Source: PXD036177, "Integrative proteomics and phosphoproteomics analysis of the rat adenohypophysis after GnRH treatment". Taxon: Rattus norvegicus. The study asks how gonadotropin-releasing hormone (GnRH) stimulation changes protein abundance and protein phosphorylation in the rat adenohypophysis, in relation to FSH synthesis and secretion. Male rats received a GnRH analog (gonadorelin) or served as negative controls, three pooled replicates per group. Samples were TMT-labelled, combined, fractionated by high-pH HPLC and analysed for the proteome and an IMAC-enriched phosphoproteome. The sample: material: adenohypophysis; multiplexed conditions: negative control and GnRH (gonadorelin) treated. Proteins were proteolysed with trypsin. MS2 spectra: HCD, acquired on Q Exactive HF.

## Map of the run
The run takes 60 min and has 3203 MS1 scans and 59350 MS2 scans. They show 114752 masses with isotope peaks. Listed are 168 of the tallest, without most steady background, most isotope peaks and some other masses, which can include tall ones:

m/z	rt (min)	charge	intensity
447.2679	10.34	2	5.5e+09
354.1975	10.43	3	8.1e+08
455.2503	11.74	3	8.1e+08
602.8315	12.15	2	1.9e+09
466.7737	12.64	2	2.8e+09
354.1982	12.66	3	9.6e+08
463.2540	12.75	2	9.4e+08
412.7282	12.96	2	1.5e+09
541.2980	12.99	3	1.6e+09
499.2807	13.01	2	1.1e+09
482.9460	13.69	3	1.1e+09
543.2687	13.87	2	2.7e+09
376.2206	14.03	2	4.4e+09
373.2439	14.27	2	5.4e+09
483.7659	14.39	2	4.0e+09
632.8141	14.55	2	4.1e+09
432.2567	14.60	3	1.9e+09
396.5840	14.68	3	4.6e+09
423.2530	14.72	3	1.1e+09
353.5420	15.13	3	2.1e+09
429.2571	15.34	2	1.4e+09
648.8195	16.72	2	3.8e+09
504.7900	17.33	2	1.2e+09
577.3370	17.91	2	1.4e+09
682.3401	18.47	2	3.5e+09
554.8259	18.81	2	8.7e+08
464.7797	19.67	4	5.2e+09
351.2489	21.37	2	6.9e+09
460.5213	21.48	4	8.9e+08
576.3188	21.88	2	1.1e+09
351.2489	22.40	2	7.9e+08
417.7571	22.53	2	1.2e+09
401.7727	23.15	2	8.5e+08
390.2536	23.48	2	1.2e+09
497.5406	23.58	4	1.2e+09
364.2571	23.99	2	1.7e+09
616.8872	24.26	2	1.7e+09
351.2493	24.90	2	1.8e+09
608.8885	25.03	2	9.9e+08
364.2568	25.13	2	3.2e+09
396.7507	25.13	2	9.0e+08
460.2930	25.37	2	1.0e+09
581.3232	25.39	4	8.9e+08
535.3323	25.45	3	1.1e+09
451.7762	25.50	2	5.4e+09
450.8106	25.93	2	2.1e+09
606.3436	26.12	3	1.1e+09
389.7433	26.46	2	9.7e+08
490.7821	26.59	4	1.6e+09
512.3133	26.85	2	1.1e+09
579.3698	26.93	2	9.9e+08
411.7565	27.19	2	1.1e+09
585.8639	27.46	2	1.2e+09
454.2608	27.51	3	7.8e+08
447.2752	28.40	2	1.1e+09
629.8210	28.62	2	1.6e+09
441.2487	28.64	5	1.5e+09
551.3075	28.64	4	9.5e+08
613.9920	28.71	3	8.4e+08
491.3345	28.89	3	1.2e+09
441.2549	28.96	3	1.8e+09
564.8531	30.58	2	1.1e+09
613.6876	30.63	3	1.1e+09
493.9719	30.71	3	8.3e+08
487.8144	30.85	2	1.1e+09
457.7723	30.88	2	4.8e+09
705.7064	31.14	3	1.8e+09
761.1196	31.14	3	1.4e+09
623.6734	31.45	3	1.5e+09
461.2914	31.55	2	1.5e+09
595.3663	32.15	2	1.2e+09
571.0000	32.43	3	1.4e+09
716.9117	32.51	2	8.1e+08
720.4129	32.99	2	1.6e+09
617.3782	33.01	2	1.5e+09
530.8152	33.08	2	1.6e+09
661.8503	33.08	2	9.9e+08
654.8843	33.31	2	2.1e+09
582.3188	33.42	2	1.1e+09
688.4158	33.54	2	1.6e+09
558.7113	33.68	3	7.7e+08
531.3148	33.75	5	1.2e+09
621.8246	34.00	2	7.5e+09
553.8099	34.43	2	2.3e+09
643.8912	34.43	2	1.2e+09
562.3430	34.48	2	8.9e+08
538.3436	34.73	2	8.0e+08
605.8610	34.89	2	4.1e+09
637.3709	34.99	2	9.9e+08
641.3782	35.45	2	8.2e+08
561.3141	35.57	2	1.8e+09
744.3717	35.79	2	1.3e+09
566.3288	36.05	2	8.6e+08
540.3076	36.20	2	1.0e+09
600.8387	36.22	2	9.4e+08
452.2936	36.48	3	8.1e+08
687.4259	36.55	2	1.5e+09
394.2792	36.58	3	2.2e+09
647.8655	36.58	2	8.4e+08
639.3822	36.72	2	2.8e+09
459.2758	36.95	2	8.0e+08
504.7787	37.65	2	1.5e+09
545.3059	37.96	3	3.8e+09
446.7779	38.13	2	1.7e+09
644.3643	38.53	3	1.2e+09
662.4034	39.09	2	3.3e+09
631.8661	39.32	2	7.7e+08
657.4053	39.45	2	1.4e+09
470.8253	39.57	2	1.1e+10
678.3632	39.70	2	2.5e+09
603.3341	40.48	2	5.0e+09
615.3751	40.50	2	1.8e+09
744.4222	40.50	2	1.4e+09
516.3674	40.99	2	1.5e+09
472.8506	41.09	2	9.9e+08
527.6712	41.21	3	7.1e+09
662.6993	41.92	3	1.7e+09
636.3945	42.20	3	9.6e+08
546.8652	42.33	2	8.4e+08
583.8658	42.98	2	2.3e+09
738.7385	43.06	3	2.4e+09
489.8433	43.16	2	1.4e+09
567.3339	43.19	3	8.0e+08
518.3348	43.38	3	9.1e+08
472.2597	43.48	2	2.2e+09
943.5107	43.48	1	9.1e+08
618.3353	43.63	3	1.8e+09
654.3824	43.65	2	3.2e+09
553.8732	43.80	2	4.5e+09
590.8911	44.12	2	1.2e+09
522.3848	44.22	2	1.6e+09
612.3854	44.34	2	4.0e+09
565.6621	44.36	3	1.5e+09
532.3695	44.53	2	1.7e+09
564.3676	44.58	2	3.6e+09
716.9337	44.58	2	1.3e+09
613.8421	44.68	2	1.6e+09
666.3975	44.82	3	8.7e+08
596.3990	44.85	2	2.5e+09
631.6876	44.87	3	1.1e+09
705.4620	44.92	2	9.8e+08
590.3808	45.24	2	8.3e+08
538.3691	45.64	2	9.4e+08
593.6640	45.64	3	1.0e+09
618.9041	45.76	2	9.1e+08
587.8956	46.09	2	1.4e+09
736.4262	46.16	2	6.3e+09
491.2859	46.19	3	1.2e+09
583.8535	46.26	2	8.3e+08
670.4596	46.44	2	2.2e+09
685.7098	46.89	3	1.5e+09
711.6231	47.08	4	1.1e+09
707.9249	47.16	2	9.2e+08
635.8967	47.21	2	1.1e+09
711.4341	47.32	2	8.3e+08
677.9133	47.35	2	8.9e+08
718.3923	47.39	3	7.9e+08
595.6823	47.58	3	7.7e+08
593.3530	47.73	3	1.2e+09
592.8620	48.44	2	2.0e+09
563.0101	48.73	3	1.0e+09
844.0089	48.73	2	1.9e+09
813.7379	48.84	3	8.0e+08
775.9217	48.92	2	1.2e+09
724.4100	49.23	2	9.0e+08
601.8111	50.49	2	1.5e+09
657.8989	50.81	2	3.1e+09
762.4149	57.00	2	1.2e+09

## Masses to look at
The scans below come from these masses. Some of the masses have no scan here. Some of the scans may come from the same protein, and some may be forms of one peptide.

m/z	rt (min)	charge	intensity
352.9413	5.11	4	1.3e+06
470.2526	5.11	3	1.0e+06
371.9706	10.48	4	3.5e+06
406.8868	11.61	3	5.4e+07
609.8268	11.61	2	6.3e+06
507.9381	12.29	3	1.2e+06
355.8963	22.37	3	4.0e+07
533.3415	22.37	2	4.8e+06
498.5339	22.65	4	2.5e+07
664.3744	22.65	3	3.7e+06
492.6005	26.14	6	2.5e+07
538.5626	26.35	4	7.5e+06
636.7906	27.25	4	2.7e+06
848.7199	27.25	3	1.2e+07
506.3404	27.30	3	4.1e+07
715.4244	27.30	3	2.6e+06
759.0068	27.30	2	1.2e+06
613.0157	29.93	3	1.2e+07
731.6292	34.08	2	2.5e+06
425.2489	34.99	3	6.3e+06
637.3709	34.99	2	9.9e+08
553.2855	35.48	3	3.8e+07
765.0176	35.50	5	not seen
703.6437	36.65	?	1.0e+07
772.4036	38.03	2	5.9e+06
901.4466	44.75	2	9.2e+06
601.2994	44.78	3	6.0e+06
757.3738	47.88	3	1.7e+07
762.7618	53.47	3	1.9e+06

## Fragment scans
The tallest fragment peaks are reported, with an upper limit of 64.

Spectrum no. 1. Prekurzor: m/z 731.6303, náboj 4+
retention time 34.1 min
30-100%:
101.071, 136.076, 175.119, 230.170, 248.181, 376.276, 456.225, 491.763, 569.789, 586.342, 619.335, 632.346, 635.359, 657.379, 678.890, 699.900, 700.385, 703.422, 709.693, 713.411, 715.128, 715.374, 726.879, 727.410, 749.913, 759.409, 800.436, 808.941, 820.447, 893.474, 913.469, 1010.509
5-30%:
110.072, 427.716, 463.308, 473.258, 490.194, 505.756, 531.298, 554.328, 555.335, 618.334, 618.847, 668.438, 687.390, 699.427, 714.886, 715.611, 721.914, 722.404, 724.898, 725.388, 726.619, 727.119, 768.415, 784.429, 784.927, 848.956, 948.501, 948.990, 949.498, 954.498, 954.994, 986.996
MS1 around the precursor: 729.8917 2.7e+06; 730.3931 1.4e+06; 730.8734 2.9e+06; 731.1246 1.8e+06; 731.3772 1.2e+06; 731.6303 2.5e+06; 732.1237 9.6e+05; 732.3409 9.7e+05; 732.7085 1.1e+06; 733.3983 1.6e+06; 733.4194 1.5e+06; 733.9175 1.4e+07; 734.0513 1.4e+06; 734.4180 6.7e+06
Assignments: 101.071 [imm. Q]; 136.076 [imm. Y]; 230.170 [cleaved tag]; 376.276 [y1+]; 463.308 [y2+]; 618.334 [y4-NH3+]; 619.335 [y4-NH3+ M+1]; 635.359 [y4+]; 724.898 [b8++]; 726.879 [parent-NH3++++]; 759.409 [b9-H2O++]; 768.415 [b9++]; 808.941 [b10-H2O++]
Likeliest peptide: (+229.16)-K(+229.16)TC(+57.02)EEQTLSVPYNDYGDSK(+229.16) isolated at M+2
Est. probability: 65%
Source protein: RCG46046 (Astn1, A6ID38), if the peptide is right

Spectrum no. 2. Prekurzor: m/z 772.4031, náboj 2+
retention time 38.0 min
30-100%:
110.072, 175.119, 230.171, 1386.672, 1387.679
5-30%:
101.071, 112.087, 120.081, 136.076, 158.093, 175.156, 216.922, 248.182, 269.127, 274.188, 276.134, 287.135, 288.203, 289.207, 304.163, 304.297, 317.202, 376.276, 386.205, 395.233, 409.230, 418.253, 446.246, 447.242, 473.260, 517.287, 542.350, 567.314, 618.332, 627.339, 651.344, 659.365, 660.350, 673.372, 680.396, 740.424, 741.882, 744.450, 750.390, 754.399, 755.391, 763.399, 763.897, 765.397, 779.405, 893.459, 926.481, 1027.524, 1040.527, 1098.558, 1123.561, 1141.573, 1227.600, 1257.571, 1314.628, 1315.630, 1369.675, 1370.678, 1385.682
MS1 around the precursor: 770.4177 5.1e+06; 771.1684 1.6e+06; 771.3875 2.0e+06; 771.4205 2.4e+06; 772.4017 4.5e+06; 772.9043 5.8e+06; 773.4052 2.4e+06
Assignments: 101.071 [imm. Q]; 112.087 [imm. R-NH3]; 120.081 [imm. F]; 158.093 [y1-NH3+]; 175.119 [y1+]; 230.171 [cleaved tag]; 276.134 [internal FQ]; 287.135 [y2-NH3+]; 289.207 [a1+]; 304.163 [y2+]; 317.202 [b1+]; 386.205 [y3-NH3+]; 418.253 [a2+]; 446.246 [b2+]; 517.287 [b3+]; 618.332 [b4+]; 651.344 [y5+]; 763.399 [parent-H2O++]; 763.897 [parent-NH3++]; 765.397 [b5+]; 779.405 [y6+]; 893.459 [b6+]; 926.481 [y7+]; 1027.524 [y8+]; 1040.527 [b7+]; 1098.558 [y9+]; 1123.561 [b8-H2O+]; 1141.573 [b8+]; 1227.600 [y10+]; 1369.675 [b10+]; 1370.678 [b10+ M+1]
Likeliest peptide: (+229.16)-SEATFQFTVER
Est. probability: 99%
Source protein: Ubiquitin carboxyl-terminal hydrolase 7 (Usp7, Q4VSI4)

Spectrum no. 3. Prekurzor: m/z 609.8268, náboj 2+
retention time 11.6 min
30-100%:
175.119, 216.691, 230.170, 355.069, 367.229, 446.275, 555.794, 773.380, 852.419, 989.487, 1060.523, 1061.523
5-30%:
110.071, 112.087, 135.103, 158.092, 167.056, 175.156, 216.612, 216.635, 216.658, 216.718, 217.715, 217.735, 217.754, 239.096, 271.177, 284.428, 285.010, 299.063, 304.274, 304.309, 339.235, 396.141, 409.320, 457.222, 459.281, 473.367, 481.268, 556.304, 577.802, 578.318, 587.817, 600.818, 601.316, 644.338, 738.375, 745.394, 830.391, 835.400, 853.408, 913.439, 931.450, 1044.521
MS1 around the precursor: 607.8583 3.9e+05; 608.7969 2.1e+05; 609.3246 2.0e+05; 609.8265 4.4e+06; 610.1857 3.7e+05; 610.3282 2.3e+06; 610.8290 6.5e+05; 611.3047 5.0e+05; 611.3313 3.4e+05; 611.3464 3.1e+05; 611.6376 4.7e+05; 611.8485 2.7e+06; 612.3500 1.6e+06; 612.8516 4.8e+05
Assignments: 110.071 [imm. H]; 112.087 [imm. R-NH3]; 158.092 [y1-NH3+]; 175.119 [y1+]; 230.170 [cleaved tag]; 271.177 [y2-NH3+]; 339.235 [a1+]; 367.229 [b1+]; 446.275 [y4+]; 457.222 [b6-H2O++]; 481.268 [b2+]; 600.818 [parent-H2O++]; 601.316 [parent-NH3++]; 644.338 [b3+]; 738.375 [y6+]; 773.380 [b4+]; 830.391 [b5+]; 835.400 [y7-NH3+]; 852.419 [y7+]; 913.439 [b6-H2O+]; 931.450 [b6+]; 1044.521 [b7+]
Likeliest peptide: (+229.16)-HNYEGTLR
Est. probability: 99%
Source protein: Ubiquitin carboxyl-terminal hydrolase 7 (Usp7, Q4VSI4)

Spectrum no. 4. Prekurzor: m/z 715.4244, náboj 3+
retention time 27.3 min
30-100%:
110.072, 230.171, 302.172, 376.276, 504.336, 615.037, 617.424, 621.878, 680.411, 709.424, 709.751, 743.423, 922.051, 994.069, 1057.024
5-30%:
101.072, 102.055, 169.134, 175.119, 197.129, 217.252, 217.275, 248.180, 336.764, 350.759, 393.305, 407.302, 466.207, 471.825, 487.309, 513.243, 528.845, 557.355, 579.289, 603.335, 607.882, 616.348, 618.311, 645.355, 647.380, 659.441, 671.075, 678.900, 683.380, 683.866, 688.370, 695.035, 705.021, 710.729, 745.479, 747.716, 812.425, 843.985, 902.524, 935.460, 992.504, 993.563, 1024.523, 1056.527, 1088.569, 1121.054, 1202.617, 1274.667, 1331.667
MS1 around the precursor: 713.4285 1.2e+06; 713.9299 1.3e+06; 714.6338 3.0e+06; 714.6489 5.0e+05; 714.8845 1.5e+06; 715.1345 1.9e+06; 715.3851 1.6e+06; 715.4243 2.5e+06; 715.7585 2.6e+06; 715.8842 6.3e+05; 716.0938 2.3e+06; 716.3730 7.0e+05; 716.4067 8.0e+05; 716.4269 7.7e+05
Assignments: 102.055 [imm. E]; 230.171 [cleaved tag]; 302.172 [y3+]; 350.759 [b2++]; 407.302 [b3++]; 471.825 [b4++]; 528.845 [b5++]; 557.355 [b6++]; 621.878 [b7++]; 678.900 [b8++]; 709.424 [parent-H2O+++]; 709.751 [parent-NH3+++]; 743.423 [b9++]; 902.524 [y6+]; 922.051 [b10++]; 1088.569 [y8+]; 1202.617 [y9+]; 1331.667 [y10+]
Likeliest peptide: (+229.16)-K(+229.16)IIENGENEK(+229.16)PVS
Est. probability: 99%
Source protein: Oligoribonuclease, mitochondrial (Rexo2, Q5U1X1)

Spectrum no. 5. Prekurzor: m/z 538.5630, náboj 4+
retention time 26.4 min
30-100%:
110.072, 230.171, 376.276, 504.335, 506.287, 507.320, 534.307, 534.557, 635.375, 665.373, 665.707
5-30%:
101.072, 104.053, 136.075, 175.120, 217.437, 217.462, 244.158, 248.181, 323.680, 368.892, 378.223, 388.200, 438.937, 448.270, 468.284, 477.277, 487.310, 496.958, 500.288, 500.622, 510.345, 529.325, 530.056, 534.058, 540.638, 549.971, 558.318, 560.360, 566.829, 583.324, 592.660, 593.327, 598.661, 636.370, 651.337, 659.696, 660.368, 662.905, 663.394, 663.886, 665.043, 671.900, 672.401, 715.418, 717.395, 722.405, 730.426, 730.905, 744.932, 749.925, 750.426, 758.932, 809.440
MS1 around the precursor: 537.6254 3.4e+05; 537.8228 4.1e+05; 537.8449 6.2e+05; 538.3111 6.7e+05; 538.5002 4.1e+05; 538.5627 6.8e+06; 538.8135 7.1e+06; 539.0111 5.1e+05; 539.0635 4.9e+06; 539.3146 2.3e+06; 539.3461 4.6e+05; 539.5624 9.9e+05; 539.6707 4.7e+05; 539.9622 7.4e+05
Assignments: 101.072 [imm. Q]; 104.053 [imm. M]; 230.171 [cleaved tag]; 244.158 [y2-NH3++]; 323.680 [b3++]; 376.276 [y1+]; 378.223 [b5+++]; 388.200 [b4++]; 448.270 [b7+++]; 477.277 [b8+++]; 487.310 [y2-NH3+]; 500.288 [b2-NH3+]; 504.335 [y2+]; 506.287 [b9+++]; 534.058 [parent-H2O++++]; 534.307 [parent-NH3++++]; 534.557 [parent-NH3++++ M+1]; 549.971 [b10+++]; 558.318 [b5-NH3++]; 566.829 [b5++]; 592.660 [b11+++]; 635.375 [y3+]; 663.394 [b7-NH3++]; 671.900 [b7++]; 672.401 [b7++ M+1]; 715.418 [b8++]; 722.405 [y4+]; 744.932 [y9-NH3++]; 749.925 [b9-H2O++]; 750.426 [b9-NH3++]; 758.932 [b9++]; 809.440 [y5+]
Likeliest peptide: (+229.16)-RMEEK(+229.16)PLSSMQK(+229.16)
Est. probability: 99%
Source protein: Golgi integral membrane protein 4 (Golim4, Q5BJK8)

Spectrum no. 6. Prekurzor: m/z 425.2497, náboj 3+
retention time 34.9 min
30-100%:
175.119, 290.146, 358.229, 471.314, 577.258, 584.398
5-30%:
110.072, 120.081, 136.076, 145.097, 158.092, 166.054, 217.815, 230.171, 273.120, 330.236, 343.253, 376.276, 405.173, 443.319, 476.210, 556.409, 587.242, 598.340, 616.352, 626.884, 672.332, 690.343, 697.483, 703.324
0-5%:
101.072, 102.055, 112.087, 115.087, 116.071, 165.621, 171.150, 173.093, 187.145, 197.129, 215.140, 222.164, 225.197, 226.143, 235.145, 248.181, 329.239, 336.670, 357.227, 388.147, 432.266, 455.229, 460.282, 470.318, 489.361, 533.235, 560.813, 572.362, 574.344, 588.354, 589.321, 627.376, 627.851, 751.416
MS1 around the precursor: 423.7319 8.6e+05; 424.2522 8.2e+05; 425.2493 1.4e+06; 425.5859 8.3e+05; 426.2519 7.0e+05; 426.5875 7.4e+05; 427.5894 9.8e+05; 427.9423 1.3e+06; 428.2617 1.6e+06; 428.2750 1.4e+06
Assignments: 101.072 [imm. Q]; 112.087 [imm. R-NH3]; 145.097 [internal TA-CO]; 158.092 [y1-NH3+]; 173.093 [internal TA]; 175.119 [y1+]; 187.145 [internal LT-CO]; 197.129 [internal LT-H2O]; 215.140 [internal LT]; 230.171 [cleaved tag]; 273.120 [y2-NH3+]; 290.146 [y2+]; 330.236 [a1+]; 336.670 [y6-H2O++]; 358.229 [b1+]; 388.147 [y3-NH3+]; 405.173 [y3+]; 443.319 [a2+]; 471.314 [b2+]; 476.210 [y4+]; 556.409 [a3+]; 577.258 [y5+]; 584.398 [b3+]; 672.332 [y6-H2O+]; 690.343 [y6+]; 697.483 [b4+]
Likeliest peptide: (+229.16)-QLLLTADDR
Est. probability: 99%
Source protein: Fructose-bisphosphate aldolase A (Aldoa, P05065)

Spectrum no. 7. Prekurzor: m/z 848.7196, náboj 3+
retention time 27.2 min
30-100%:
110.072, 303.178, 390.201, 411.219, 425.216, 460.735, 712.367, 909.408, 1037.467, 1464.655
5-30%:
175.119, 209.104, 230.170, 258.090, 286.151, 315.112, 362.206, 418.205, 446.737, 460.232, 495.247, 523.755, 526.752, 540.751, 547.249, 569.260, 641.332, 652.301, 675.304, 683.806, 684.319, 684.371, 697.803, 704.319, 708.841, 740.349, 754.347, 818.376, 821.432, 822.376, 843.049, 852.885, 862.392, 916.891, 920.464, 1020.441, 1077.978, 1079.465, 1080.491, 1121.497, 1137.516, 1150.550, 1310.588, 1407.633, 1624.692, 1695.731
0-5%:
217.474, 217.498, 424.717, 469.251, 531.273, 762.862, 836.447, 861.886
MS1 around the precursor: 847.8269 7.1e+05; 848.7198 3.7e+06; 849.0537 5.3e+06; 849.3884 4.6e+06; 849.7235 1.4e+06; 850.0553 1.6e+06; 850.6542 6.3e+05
Assignments: 110.072 [imm. H]; 175.119 [y1+]; 209.104 [internal AH]; 230.170 [cleaved tag]; 258.090 [internal PC(+57.02)]; 286.151 [y2-NH3+]; 303.178 [y2+]; 315.112 [internal C(+57.02)GP]; 362.206 [a1+]; 390.201 [b1+]; 418.205 [y3+]; 425.216 [b6++]; 460.232 [internal PPGAH]; 460.735 [b7++]; 540.751 [b8++]; 547.249 [y4+]; 569.260 [b9++]; 641.332 [b4+]; 675.304 [y5+]; 684.371 [a5+]; 697.803 [b11++]; 704.319 [y11++]; 712.367 [b5+]; 754.347 [b12++]; 818.376 [b13++]; 822.376 [y6+]; 843.049 [parent-NH3+++]; 852.885 [b14-H2O++]; 861.886 [b14++]; 862.392 [b14++ M+1]; 909.408 [y7+]; 916.891 [y15++]; 920.464 [b7+]; 1020.441 [y8-NH3+]; 1037.467 [y8+]; 1077.978 [y19++]; 1080.491 [b8+]; 1121.497 [b18++]; 1137.516 [b9+]; 1150.550 [y9+]; 1310.588 [y10+]; 1407.633 [y11+]; 1464.655 [y12+]; 1624.692 [y13+]; 1695.731 [y14+]
Likeliest peptide: (+229.16)-C(+57.02)PPGAHAC(+57.02)GPC(+57.02)LQSFQEDQR
Est. probability: 99%
Source protein: Neural proliferation differentiation and control protein 1 (Npdc1, F7EWX9)

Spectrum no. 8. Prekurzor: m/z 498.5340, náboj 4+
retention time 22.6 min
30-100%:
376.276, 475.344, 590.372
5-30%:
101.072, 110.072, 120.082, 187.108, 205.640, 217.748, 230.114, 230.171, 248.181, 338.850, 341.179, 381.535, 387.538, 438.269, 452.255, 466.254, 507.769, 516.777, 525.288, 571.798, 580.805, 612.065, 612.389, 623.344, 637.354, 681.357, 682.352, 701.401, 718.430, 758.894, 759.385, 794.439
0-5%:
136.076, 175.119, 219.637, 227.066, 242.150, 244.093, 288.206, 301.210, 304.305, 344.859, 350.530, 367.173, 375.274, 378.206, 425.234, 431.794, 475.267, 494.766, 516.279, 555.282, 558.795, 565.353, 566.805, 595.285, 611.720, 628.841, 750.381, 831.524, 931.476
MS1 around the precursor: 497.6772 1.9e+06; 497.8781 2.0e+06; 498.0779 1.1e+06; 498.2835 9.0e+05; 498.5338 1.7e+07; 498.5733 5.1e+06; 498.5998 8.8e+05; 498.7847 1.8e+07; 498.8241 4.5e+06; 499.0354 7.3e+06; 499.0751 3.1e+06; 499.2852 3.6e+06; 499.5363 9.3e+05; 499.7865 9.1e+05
Assignments: 101.072 [imm. Q]; 110.072 [imm. H]; 219.637 [b2++]; 230.114 [internal TQ]; 230.171 [cleaved tag]; 242.150 [internal QL]; 244.093 [internal QD]; 301.210 [b1+]; 341.179 [b4++]; 344.859 [b7+++]; 367.173 [internal HTQ]; 376.276 [y1+]; 387.538 [b8+++]; 425.234 [b9+++]; 438.269 [b2+]; 466.254 [b6++]; 475.344 [y2+]; 507.769 [b7-H2O++]; 516.777 [b7++]; 571.798 [b8-H2O++]; 580.805 [b8++]; 590.372 [y3+]; 628.841 [b9-NH3++]; 637.354 [b9++]; 681.357 [b4+]; 701.401 [y4-NH3+]; 718.430 [y4+]; 750.381 [b11-NH3++]; 758.894 [b11++]; 794.439 [b5+]; 831.524 [y5+]
Likeliest peptide: (+229.16)-AHQDIHTQLQDVK(+229.16)
Est. probability: 99%
Source protein: Golgi integral membrane protein 4 (Golim4, Q5BJK8)

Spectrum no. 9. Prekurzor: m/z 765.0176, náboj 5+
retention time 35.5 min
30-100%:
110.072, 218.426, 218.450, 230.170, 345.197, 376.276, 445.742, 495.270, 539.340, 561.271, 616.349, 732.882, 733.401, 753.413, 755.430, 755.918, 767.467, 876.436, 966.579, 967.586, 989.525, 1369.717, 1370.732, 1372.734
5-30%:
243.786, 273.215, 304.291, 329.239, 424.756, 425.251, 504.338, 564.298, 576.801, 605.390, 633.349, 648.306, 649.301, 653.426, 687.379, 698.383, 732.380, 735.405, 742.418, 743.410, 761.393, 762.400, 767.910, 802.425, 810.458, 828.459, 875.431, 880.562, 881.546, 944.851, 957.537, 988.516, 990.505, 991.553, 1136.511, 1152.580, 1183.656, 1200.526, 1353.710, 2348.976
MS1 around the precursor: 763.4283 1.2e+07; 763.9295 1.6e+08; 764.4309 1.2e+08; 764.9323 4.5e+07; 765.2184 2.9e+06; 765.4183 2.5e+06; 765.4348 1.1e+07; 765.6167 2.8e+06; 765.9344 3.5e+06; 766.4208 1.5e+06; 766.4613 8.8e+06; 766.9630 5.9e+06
Assignments: 110.072 [imm. H]; 230.170 [cleaved tag]; 273.215 [a1+]; 376.276 [y1+]; 445.742 [b6++]; 495.270 [b7++]; 504.338 [y2+]; 564.298 [y8++]; 576.801 [b8++]; 605.390 [y3+]; 616.349 [b4+]; 633.349 [b9++]; 735.405 [b5-H2O+]; 753.413 [b5+]; 767.910 [b12-H2O++]; 944.851 [y21+++]; 989.525 [b7+]; 1152.580 [b8+]
Likeliest peptide: (+229.16)-ALSDHHVYLEGTLLK(+229.16)PNM(+15.99)VTPGHAC(+57.02)TQK(+229.16)
Est. probability: 90%
Source protein: Fructose-bisphosphate aldolase A (Aldoa, P05065)
Likely interfering peptide: (+229.16)-DTDSINLYK(+229.16), charge 2, m/z 763.93; its peaks: 539.340 [y2+]; 561.271 [b3+]; 648.306 [b4+]; 761.393 [b5+]; 875.431 [b6+]; 988.516 [b7+]

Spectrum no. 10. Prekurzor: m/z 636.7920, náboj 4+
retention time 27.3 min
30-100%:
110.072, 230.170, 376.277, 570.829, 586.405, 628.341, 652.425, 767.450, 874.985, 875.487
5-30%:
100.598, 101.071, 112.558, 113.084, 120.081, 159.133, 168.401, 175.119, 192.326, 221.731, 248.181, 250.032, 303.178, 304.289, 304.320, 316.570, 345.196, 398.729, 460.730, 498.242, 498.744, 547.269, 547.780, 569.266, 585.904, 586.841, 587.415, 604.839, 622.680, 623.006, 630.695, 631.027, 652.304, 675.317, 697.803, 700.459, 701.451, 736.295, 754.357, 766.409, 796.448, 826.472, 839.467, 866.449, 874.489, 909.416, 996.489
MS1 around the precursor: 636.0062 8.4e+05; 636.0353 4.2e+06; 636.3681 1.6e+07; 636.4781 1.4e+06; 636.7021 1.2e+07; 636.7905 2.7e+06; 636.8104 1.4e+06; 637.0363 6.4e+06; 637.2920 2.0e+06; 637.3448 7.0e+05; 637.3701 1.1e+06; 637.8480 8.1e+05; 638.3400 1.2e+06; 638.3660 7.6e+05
The same neutral mass as scan 7, at another charge and at about the same time. Recurring here: scan 7's b7++, b9++, b11++, b12++, y1+, y2+, y5+ and y7+.
Assignments: 101.071 [imm. Q]; 110.072 [imm. H]; 120.081 [imm. F]; 175.119 [y1+]; 230.170 [cleaved tag]; 303.178 [y2+]; 460.730 [b7++]; 569.266 [b9++]; 675.317 [y5+]; 697.803 [b11++]; 754.357 [b12++]; 909.416 [y7+]
Likeliest peptide: (+229.16)-C(+57.02)PPGAHAC(+57.02)GPC(+57.02)LQSFQEDQR
Est. probability: 90%
Source protein: Neural proliferation differentiation and control protein 1 (Npdc1, F7EWX9)

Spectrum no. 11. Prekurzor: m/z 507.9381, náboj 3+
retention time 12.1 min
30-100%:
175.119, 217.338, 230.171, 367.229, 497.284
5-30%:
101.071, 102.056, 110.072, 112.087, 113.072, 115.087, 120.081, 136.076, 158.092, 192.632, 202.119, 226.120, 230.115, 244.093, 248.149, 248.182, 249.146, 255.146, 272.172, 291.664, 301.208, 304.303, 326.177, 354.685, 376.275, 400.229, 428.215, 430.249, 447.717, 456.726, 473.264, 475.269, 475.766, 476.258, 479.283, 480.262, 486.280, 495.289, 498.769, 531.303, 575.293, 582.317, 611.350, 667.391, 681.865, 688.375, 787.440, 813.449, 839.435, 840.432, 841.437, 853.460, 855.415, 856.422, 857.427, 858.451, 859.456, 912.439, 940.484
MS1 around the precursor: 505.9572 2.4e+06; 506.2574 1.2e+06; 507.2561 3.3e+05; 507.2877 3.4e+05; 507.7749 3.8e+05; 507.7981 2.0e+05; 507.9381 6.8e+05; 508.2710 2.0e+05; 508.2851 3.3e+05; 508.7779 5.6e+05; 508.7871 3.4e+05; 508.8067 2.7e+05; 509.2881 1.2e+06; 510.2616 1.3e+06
Assignments: 101.071 [imm. Q]; 102.056 [imm. E]; 110.072 [imm. H]; 112.087 [imm. R-NH3]; 158.092 [y1-NH3+]; 175.119 [y1+]; 226.120 [internal PQ]; 230.171 [cleaved tag]; 244.093 [internal GEG]; 248.149 [b2++]; 249.146 [y4++]; 255.146 [y2-NH3+]; 272.172 [y2+]; 291.664 [b3++]; 326.177 [b4-H2O++]; 354.685 [b5-H2O++]; 367.229 [b1+]; 400.229 [y3+]; 428.215 [b6++]; 447.717 [b7-H2O++]; 456.726 [b7++]; 480.262 [y4-NH3+]; 495.289 [b2+]; 497.284 [y4+]; 582.317 [b3+]; 667.391 [y6+]; 853.460 [y8+]; 855.415 [b6+]; 912.439 [b7+]; 940.484 [y9+]
Likeliest peptide: (+229.16)-HQSSGEGLPQPR
Est. probability: 99%
Source protein: Neural proliferation differentiation and control protein 1 (Npdc1, F7EWX9)

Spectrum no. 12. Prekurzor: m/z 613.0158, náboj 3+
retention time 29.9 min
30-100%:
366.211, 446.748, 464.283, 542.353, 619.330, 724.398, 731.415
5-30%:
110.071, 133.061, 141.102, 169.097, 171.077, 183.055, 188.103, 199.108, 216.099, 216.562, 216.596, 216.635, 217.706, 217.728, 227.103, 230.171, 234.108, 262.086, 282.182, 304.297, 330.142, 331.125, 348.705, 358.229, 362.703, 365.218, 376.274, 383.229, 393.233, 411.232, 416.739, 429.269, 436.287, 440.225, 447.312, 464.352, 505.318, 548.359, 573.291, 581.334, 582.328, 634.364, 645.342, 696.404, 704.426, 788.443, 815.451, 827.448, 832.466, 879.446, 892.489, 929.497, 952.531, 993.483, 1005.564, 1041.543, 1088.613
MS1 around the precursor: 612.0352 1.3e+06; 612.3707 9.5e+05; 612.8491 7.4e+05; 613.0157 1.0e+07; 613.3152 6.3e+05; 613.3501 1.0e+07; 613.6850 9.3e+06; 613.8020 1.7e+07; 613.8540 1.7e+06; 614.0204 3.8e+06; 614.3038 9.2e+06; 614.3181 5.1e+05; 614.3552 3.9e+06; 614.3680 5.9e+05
Assignments: 110.071 [imm. H]; 141.102 [internal PA-CO]; 169.097 [internal PA]; 199.108 [internal TP]; 227.103 [internal PE]; 230.171 [cleaved tag]; 282.182 [internal PAL]; 362.703 [b4++]; 366.211 [y4++]; 376.274 [y1+]; 383.229 [internal PALT]; 411.232 [b5++]; 416.739 [y5++]; 436.287 [a2+]; 446.748 [b6++]; 464.283 [b2+]; 505.318 [y2+]; 634.364 [y3+]; 696.404 [a4+]; 724.398 [b4+]; 731.415 [y4+]; 832.466 [y5+]; 892.489 [b6+]; 1005.564 [b7+]; 1088.613 [b8-H2O+]
Likeliest peptide: (+229.16)-PHPYPALTPEQ(+0.98)K(+229.16)
Est. probability: 99%
Source protein: Fructose-bisphosphate aldolase A (Aldoa, P05065)

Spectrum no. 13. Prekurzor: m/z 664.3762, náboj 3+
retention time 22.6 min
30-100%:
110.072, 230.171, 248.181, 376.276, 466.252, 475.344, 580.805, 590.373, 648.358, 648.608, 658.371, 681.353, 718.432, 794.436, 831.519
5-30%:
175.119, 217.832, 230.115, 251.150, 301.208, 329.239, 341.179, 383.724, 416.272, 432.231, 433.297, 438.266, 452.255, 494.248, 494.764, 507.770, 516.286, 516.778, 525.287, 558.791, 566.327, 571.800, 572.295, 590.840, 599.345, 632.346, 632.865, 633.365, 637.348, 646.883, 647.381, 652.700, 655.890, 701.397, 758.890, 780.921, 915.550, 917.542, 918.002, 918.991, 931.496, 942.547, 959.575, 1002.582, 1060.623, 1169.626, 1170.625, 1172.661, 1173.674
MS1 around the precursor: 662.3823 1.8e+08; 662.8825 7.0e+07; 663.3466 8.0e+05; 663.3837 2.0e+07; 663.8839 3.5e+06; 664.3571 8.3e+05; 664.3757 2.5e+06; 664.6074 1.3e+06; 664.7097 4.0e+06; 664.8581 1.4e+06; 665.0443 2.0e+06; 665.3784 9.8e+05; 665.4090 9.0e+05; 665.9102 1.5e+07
The same neutral mass as scan 8, at another charge and at about the same time. Recurring here: scan 8's b8++, b9++, b11++, y1+, y2+, y3+, y4+ and y5+.
Assignments: 110.072 [imm. H]; 230.115 [internal TQ]; 230.171 [cleaved tag]; 251.150 [internal IH]; 301.208 [b1+]; 341.179 [b4++]; 376.276 [y1+]; 438.266 [b2+]; 466.252 [b6++]; 475.344 [y2+]; 507.770 [b7-H2O++]; 516.778 [b7++]; 566.327 [b3+]; 571.800 [b8-H2O++]; 572.295 [b8-NH3++]; 580.805 [b8++]; 590.373 [y3+]; 599.345 [y8++]; 637.348 [b9++]; 646.883 [y9-H2O++]; 647.381 [y9-H2O++ M+1]; 655.890 [y9++]; 658.371 [parent-H2O+++]; 681.353 [b4+]; 718.432 [y4+]; 758.890 [b11++]; 794.436 [b5+]; 831.519 [y5+]; 931.496 [b6+]; 942.547 [y6-NH3+]; 959.575 [y6+]; 1060.623 [y7+]
Likeliest peptide: (+229.16)-AHQDIHTQLQDVK(+229.16)
Est. probability: 99%
Source protein: Golgi integral membrane protein 4 (Golim4, Q5BJK8)

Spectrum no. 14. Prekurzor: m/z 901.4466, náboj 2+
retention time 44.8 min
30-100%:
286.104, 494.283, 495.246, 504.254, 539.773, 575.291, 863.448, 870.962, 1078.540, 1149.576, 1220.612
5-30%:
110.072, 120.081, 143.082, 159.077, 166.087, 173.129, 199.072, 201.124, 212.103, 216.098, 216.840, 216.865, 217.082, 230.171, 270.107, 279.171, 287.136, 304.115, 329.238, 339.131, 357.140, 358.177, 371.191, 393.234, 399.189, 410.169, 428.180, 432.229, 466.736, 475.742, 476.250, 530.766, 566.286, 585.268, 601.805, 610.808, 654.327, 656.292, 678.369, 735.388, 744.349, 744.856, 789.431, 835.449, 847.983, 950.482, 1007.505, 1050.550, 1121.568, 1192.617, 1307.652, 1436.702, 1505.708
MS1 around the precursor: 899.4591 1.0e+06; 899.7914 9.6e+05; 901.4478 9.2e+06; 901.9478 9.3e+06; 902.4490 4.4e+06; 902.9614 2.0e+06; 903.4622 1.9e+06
Assignments: 120.081 [imm. F]; 143.082 [internal AA]; 159.077 [internal AS]; 166.087 [y1+]; 173.129 [internal SL-CO]; 199.072 [internal SE-H2O]; 201.124 [internal SL]; 216.098 [internal QS]; 217.082 [internal SE]; 230.171 [cleaved tag]; 279.171 [y2+]; 286.104 [internal SES-H2O]; 287.136 [internal SGAA]; 304.115 [internal SES]; 393.234 [b1+]; 494.283 [b2+]; 495.246 [y4+]; 678.369 [b4+]; 735.388 [b5+]; 835.449 [a6+]; 863.448 [b6+]; 950.482 [b7+]; 1007.505 [b8+]; 1050.550 [a9+]; 1078.540 [b9+]; 1149.576 [b10+]; 1192.617 [a11+]; 1220.612 [b11+]; 1307.652 [b12+]; 1505.708 [b14-H2O+]
Likeliest peptide: (+229.16)-YTPSGQSGAAASESLF
Est. probability: 99%
Source protein: Fructose-bisphosphate aldolase A (Aldoa, P05065)

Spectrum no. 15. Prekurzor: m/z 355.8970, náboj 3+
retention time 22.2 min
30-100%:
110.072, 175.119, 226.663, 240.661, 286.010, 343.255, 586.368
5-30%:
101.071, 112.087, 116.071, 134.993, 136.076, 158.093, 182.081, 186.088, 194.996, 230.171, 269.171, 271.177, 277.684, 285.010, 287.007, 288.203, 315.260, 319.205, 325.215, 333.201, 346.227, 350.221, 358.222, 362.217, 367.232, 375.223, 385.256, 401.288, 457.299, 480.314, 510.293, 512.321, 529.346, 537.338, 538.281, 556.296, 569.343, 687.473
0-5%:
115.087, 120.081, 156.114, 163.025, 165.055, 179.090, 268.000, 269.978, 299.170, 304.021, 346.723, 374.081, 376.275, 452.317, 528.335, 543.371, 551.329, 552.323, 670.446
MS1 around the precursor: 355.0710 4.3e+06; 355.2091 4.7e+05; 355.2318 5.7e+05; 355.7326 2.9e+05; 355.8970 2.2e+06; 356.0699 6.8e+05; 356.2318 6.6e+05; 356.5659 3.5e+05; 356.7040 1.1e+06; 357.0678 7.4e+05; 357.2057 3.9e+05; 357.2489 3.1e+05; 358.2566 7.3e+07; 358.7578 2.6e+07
Assignments: 101.071 [imm. Q]; 110.072 [imm. H]; 112.087 [imm. R-NH3]; 158.093 [y1-NH3+]; 175.119 [y1+]; 186.088 [internal GQ]; 230.171 [cleaved tag]; 240.661 [b2++]; 269.171 [b3++]; 271.177 [y2-NH3+]; 288.203 [y2+]; 299.170 [internal GQL]; 315.260 [a1+]; 333.201 [b4++]; 343.255 [b1+]; 350.221 [parent-NH3+++]; 362.217 [y6++]; 401.288 [y3+]; 452.317 [a2+]; 480.314 [b2+]; 512.321 [y4-NH3+]; 529.346 [y4+]; 537.338 [b3+]; 569.343 [y5-NH3+]; 586.368 [y5+]
Likeliest peptide: (+229.16)-LHGQLLR
Est. probability: 99%
Source protein: Golgi integral membrane protein 4 (Golim4, Q5BJK8)

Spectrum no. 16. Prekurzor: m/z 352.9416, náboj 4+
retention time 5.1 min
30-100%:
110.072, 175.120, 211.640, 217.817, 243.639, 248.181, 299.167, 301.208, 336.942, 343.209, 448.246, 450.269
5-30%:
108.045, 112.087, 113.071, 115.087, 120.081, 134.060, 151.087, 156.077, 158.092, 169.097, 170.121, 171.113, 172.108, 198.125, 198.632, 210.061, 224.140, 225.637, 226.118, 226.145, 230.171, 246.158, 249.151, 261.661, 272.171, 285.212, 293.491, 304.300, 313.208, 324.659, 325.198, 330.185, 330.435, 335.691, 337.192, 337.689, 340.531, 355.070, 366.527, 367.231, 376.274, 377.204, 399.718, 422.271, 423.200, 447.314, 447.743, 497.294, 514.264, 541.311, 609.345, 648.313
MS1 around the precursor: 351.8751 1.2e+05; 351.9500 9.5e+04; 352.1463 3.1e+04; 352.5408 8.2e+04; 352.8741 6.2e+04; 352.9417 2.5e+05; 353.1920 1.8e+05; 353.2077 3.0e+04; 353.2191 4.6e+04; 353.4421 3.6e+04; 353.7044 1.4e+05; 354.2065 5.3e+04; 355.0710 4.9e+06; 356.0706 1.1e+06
Assignments: 110.072 [imm. H]; 120.081 [imm. F]; 230.171 [cleaved tag]; 335.691 [y3++]; 336.942 [parent-CH4SO++++]; 337.192 [parent-CH4SO++++ M+1]; 367.231 [b1+]; 376.274 [y1+]; 399.718 [y4++]; 448.246 [y5++]; 514.264 [b2+]
Likeliest peptide: (+229.16)-HM(+15.99)PQFM(+15.99)K(+229.16)
Est. probability: 90%
Source protein: Oligoribonuclease, mitochondrial (Rexo2, Q5U1X1)

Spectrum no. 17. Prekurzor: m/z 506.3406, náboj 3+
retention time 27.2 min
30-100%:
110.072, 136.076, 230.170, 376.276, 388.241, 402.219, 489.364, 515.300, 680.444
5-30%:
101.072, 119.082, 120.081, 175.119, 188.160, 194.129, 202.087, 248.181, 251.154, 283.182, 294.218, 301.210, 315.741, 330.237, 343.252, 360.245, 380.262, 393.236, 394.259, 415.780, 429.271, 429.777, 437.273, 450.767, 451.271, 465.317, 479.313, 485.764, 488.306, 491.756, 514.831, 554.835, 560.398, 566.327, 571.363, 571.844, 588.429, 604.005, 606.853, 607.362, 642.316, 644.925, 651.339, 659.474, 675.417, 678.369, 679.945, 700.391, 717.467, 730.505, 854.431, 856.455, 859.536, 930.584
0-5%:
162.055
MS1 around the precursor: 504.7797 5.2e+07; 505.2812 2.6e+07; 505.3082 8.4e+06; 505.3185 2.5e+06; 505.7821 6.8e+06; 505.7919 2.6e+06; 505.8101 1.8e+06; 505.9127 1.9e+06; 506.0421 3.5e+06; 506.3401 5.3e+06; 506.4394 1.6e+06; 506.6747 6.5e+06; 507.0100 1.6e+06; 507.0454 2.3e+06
Assignments: 230.170 [cleaved tag]; 294.218 [b1++]; 330.237 [y4++]; 376.276 [y1+]; 394.259 [b3++]; 429.777 [b4++]; 479.313 [b5++]; 489.364 [y2+]; 514.831 [b6++]; 560.398 [y3+]; 659.474 [y4+]; 730.505 [y5+]; 930.584 [y7+]
Likeliest peptide: (+229.16)-K(+229.16)AEAVALK(+229.16)
Est. probability: 99%
Source protein: Golgi integral membrane protein 4 (Golim4, Q5BJK8)

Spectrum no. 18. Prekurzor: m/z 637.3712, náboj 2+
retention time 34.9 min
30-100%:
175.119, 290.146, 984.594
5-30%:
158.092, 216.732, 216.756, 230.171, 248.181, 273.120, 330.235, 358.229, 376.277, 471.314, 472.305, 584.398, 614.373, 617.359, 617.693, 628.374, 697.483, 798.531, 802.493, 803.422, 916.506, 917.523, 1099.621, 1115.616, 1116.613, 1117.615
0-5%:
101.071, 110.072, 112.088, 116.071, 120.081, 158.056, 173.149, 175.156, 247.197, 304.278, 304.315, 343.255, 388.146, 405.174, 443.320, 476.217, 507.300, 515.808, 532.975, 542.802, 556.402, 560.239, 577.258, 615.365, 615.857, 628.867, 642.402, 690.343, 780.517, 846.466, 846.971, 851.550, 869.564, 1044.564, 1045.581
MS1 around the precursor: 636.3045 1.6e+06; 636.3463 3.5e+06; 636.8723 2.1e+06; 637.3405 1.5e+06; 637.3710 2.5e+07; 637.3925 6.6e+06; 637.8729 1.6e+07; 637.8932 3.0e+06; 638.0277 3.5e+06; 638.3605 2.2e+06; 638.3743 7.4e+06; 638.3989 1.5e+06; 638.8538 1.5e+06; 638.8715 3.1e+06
The same neutral mass as scan 6, in a different charge state and at about the same time. The peaks in common include scan 6's b2+, b3+, b4+, y1+, y2+, y3+, y5+ and y6+.
Assignments: 101.071 [imm. Q]; 112.088 [imm. R-NH3]; 158.092 [y1-NH3+]; 175.119 [y1+]; 230.171 [cleaved tag]; 273.120 [y2-NH3+]; 290.146 [y2+]; 330.235 [a1+]; 358.229 [b1+]; 388.146 [y3-NH3+]; 405.174 [y3+]; 443.320 [a2+]; 471.314 [b2+]; 556.402 [a3+]; 577.258 [y5+]; 584.398 [b3+]; 690.343 [y6+]; 697.483 [b4+]; 780.517 [b5-H2O+]; 798.531 [b5+]; 803.422 [y7+]; 851.550 [b6-H2O+]; 869.564 [b6+]; 916.506 [y8+]; 984.594 [b7+]; 1099.621 [b8+]
Likeliest peptide: (+229.16)-QLLLTADDR
Est. probability: 99%
Source protein: Fructose-bisphosphate aldolase A (Aldoa, P05065)

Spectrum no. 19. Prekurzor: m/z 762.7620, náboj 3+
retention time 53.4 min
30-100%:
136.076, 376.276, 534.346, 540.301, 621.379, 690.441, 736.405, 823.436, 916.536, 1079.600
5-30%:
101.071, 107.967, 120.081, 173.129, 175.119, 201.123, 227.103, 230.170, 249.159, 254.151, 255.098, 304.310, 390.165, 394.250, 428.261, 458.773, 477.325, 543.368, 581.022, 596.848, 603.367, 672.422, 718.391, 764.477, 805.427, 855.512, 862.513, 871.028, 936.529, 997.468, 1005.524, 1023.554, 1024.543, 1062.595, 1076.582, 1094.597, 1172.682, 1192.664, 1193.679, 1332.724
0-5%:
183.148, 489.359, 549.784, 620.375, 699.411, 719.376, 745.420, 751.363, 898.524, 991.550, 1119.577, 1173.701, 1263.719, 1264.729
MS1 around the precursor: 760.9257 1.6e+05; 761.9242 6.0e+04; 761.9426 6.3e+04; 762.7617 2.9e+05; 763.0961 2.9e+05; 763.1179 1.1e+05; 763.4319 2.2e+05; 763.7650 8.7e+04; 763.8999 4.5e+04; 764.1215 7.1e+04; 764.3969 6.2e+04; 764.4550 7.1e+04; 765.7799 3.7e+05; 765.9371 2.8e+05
Assignments: 120.081 [imm. F]; 136.076 [imm. Y]; 173.129 [internal SL-CO]; 201.123 [internal SL]; 227.103 [internal PE]; 230.170 [cleaved tag]; 376.276 [y1+]; 390.165 [internal PEY]; 477.325 [y2+]; 534.346 [y3+]; 543.368 [b3+]; 603.367 [y4-H2O+]; 621.379 [y4+]; 690.441 [b4+]; 718.391 [y5-H2O+]; 719.376 [y5-NH3+]; 736.405 [y5+]; 805.427 [y6-H2O+]; 823.436 [y6+]; 898.524 [b6-H2O+]; 916.536 [b6+]; 936.529 [y7+]; 1023.554 [y8+]; 1076.582 [y9-H2O+]; 1079.600 [b7+]; 1094.597 [y9+]; 1263.719 [b9+]; 1264.729 [b9+ M+1]
Likeliest peptide: (+229.16)-VLTFPEYIASLSDSGTK(+229.16)
Est. probability: 99%
Source protein: RCG46046 (Astn1, A6ID38)

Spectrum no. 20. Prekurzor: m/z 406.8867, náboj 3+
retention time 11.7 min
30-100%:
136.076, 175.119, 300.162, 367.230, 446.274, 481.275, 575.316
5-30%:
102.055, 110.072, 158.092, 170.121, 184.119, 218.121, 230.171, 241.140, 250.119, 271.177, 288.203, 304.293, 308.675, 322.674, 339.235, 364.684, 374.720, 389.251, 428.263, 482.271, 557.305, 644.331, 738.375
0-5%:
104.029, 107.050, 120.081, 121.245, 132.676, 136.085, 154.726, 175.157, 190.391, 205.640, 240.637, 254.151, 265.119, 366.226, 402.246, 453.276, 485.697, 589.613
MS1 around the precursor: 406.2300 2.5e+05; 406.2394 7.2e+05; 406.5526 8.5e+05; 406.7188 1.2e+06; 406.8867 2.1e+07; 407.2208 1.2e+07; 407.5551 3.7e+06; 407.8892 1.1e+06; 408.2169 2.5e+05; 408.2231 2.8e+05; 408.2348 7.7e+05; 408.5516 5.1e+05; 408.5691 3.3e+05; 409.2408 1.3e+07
The same neutral mass as scan 3, at another charge and at about the same time. Shared peaks include scan 3's b1+, b2+, b3+, y1+, y4+ and y6+.
Assignments: 102.055 [imm. E]; 110.072 [imm. H]; 136.076 [imm. Y]; 158.092 [y1-NH3+]; 175.119 [y1+]; 184.119 [b1++]; 230.171 [cleaved tag]; 241.140 [b2++]; 271.177 [y2-NH3+]; 288.203 [y2+]; 322.674 [b3++]; 339.235 [a1+]; 367.230 [b1+]; 389.251 [y3+]; 428.263 [y4-H2O+]; 446.274 [y4+]; 453.276 [a2+]; 481.275 [b2+]; 557.305 [y5-H2O+]; 575.316 [y5+]; 644.331 [b3+]; 738.375 [y6+]
Likeliest peptide: (+229.16)-HNYEGTLR
Est. probability: 99%
Source protein: Ubiquitin carboxyl-terminal hydrolase 7 (Usp7, Q4VSI4)

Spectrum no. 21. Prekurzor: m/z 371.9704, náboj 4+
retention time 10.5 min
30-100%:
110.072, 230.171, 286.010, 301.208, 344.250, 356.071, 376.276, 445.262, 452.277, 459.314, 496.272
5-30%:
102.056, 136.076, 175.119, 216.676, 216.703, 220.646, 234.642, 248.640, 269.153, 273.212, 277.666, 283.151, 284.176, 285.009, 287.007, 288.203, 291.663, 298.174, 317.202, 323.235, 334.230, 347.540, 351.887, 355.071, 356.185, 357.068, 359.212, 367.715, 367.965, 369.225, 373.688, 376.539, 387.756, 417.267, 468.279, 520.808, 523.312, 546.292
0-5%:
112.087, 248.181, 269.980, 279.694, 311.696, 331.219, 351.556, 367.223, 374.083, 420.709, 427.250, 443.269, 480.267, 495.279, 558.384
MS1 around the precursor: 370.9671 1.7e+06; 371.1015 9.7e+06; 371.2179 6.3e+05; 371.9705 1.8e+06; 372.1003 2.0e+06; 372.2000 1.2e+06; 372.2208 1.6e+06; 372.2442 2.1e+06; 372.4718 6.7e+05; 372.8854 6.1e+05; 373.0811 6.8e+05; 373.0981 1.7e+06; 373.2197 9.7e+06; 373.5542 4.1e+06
Assignments: 102.056 [imm. E]; 110.072 [imm. H]; 112.087 [imm. R-NH3]; 230.171 [cleaved tag]; 283.151 [b3-NH3++]; 291.663 [b3++]; 317.202 [b1+]; 323.235 [y3++]; 347.540 [y6+++]; 356.185 [b4++]; 367.715 [parent-NH3++++]; 367.965 [parent-NH3++++ M+1]; 376.276 [y1+]; 387.756 [y4++]; 417.267 [a2+]; 420.709 [b5++]; 427.250 [b2-H2O+]; 443.269 [y5-H2O++]; 445.262 [b2+]; 452.277 [y5++]; 520.808 [y6++]; 546.292 [b7-H2O++]
Likeliest peptide: (+229.16)-SQHEELRK(+229.16)
Est. probability: 99%
Source protein: Golgi integral membrane protein 4 (Golim4, Q5BJK8)

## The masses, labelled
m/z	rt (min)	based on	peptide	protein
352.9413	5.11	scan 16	(+229.16)-HM(+15.99)PQFM(+15.99)K(+229.16)	Rexo2
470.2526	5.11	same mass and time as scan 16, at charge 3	(+229.16)-HM(+15.99)PQFM(+15.99)K(+229.16)	Rexo2
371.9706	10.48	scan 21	(+229.16)-SQHEELRK(+229.16)	Golim4
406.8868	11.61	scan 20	(+229.16)-HNYEGTLR	Usp7
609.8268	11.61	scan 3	(+229.16)-HNYEGTLR	Usp7
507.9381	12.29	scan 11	(+229.16)-HQSSGEGLPQPR	Npdc1
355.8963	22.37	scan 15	(+229.16)-LHGQLLR	Golim4
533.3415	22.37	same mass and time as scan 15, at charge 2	(+229.16)-LHGQLLR	Golim4
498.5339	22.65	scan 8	(+229.16)-AHQDIHTQLQDVK(+229.16)	Golim4
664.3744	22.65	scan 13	(+229.16)-AHQDIHTQLQDVK(+229.16)	Golim4
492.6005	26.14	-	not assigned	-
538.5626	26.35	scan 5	(+229.16)-RMEEK(+229.16)PLSSMQK(+229.16)	Golim4
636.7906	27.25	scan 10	(+229.16)-C(+57.02)PPGAHAC(+57.02)GPC(+57.02)LQSFQEDQR	Npdc1
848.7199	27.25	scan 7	(+229.16)-C(+57.02)PPGAHAC(+57.02)GPC(+57.02)LQSFQEDQR	Npdc1
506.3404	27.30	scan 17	(+229.16)-K(+229.16)AEAVALK(+229.16)	Golim4
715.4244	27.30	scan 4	(+229.16)-K(+229.16)IIENGENEK(+229.16)PVS	Rexo2
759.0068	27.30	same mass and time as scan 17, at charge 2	(+229.16)-K(+229.16)AEAVALK(+229.16)	Golim4
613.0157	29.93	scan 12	(+229.16)-PHPYPALTPEQ(+0.98)K(+229.16)	Aldoa
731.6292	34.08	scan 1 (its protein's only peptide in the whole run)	(+229.16)-K(+229.16)TC(+57.02)EEQTLSVPYNDYGDSK(+229.16) isolated at M+2 (uncertain)	Astn1, if the peptide is right (rests on one peptide)
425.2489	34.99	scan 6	(+229.16)-QLLLTADDR	Aldoa
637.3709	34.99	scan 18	(+229.16)-QLLLTADDR	Aldoa
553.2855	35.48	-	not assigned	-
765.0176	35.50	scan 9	(+229.16)-ALSDHHVYLEGTLLK(+229.16)PNM(+15.99)VTPGHAC(+57.02)TQK(+229.16)	Aldoa
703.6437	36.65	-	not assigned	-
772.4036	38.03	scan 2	(+229.16)-SEATFQFTVER	Usp7
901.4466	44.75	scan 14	(+229.16)-YTPSGQSGAAASESLF	Aldoa
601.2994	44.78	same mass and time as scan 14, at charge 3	(+229.16)-YTPSGQSGAAASESLF	Aldoa
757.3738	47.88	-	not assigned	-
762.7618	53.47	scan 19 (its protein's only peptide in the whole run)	(+229.16)-VLTFPEYIASLSDSGTK(+229.16)	Astn1 (rests on one peptide)

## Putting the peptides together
- Scans 2, 3 and 20: 2 peptides of Ubiquitin carboxyl-terminal hydrolase 7 (Usp7, Q4VSI4). These scans cover residues 68-78 and 856-863 of its 1103 residues.
- Scans 4 and 16: 2 peptides of Oligoribonuclease, mitochondrial (Rexo2, Q5U1X1). These scans cover residues 154-160 and 225-237 of its 237 residues.
- Scans 5, 8, 13, 15, 17 and 21: 5 peptides of Golgi integral membrane protein 4 (Golim4, Q5BJK8). These scans cover residues 42-49, 123-130, 188-200, 265-276 and 402-408 of its 653 residues.
- Scans 6, 9, 12, 14 and 18: 4 peptides of Fructose-bisphosphate aldolase A (Aldoa, P05065). These scans cover residues 2-13, 61-69, 216-243 and 343-358 of its 364 residues.
- Scans 7, 10 and 11: 2 peptides of Neural proliferation differentiation and control protein 1 (Npdc1, F7EWX9). These scans cover residues 56-75 and 83-94 of its 373 residues.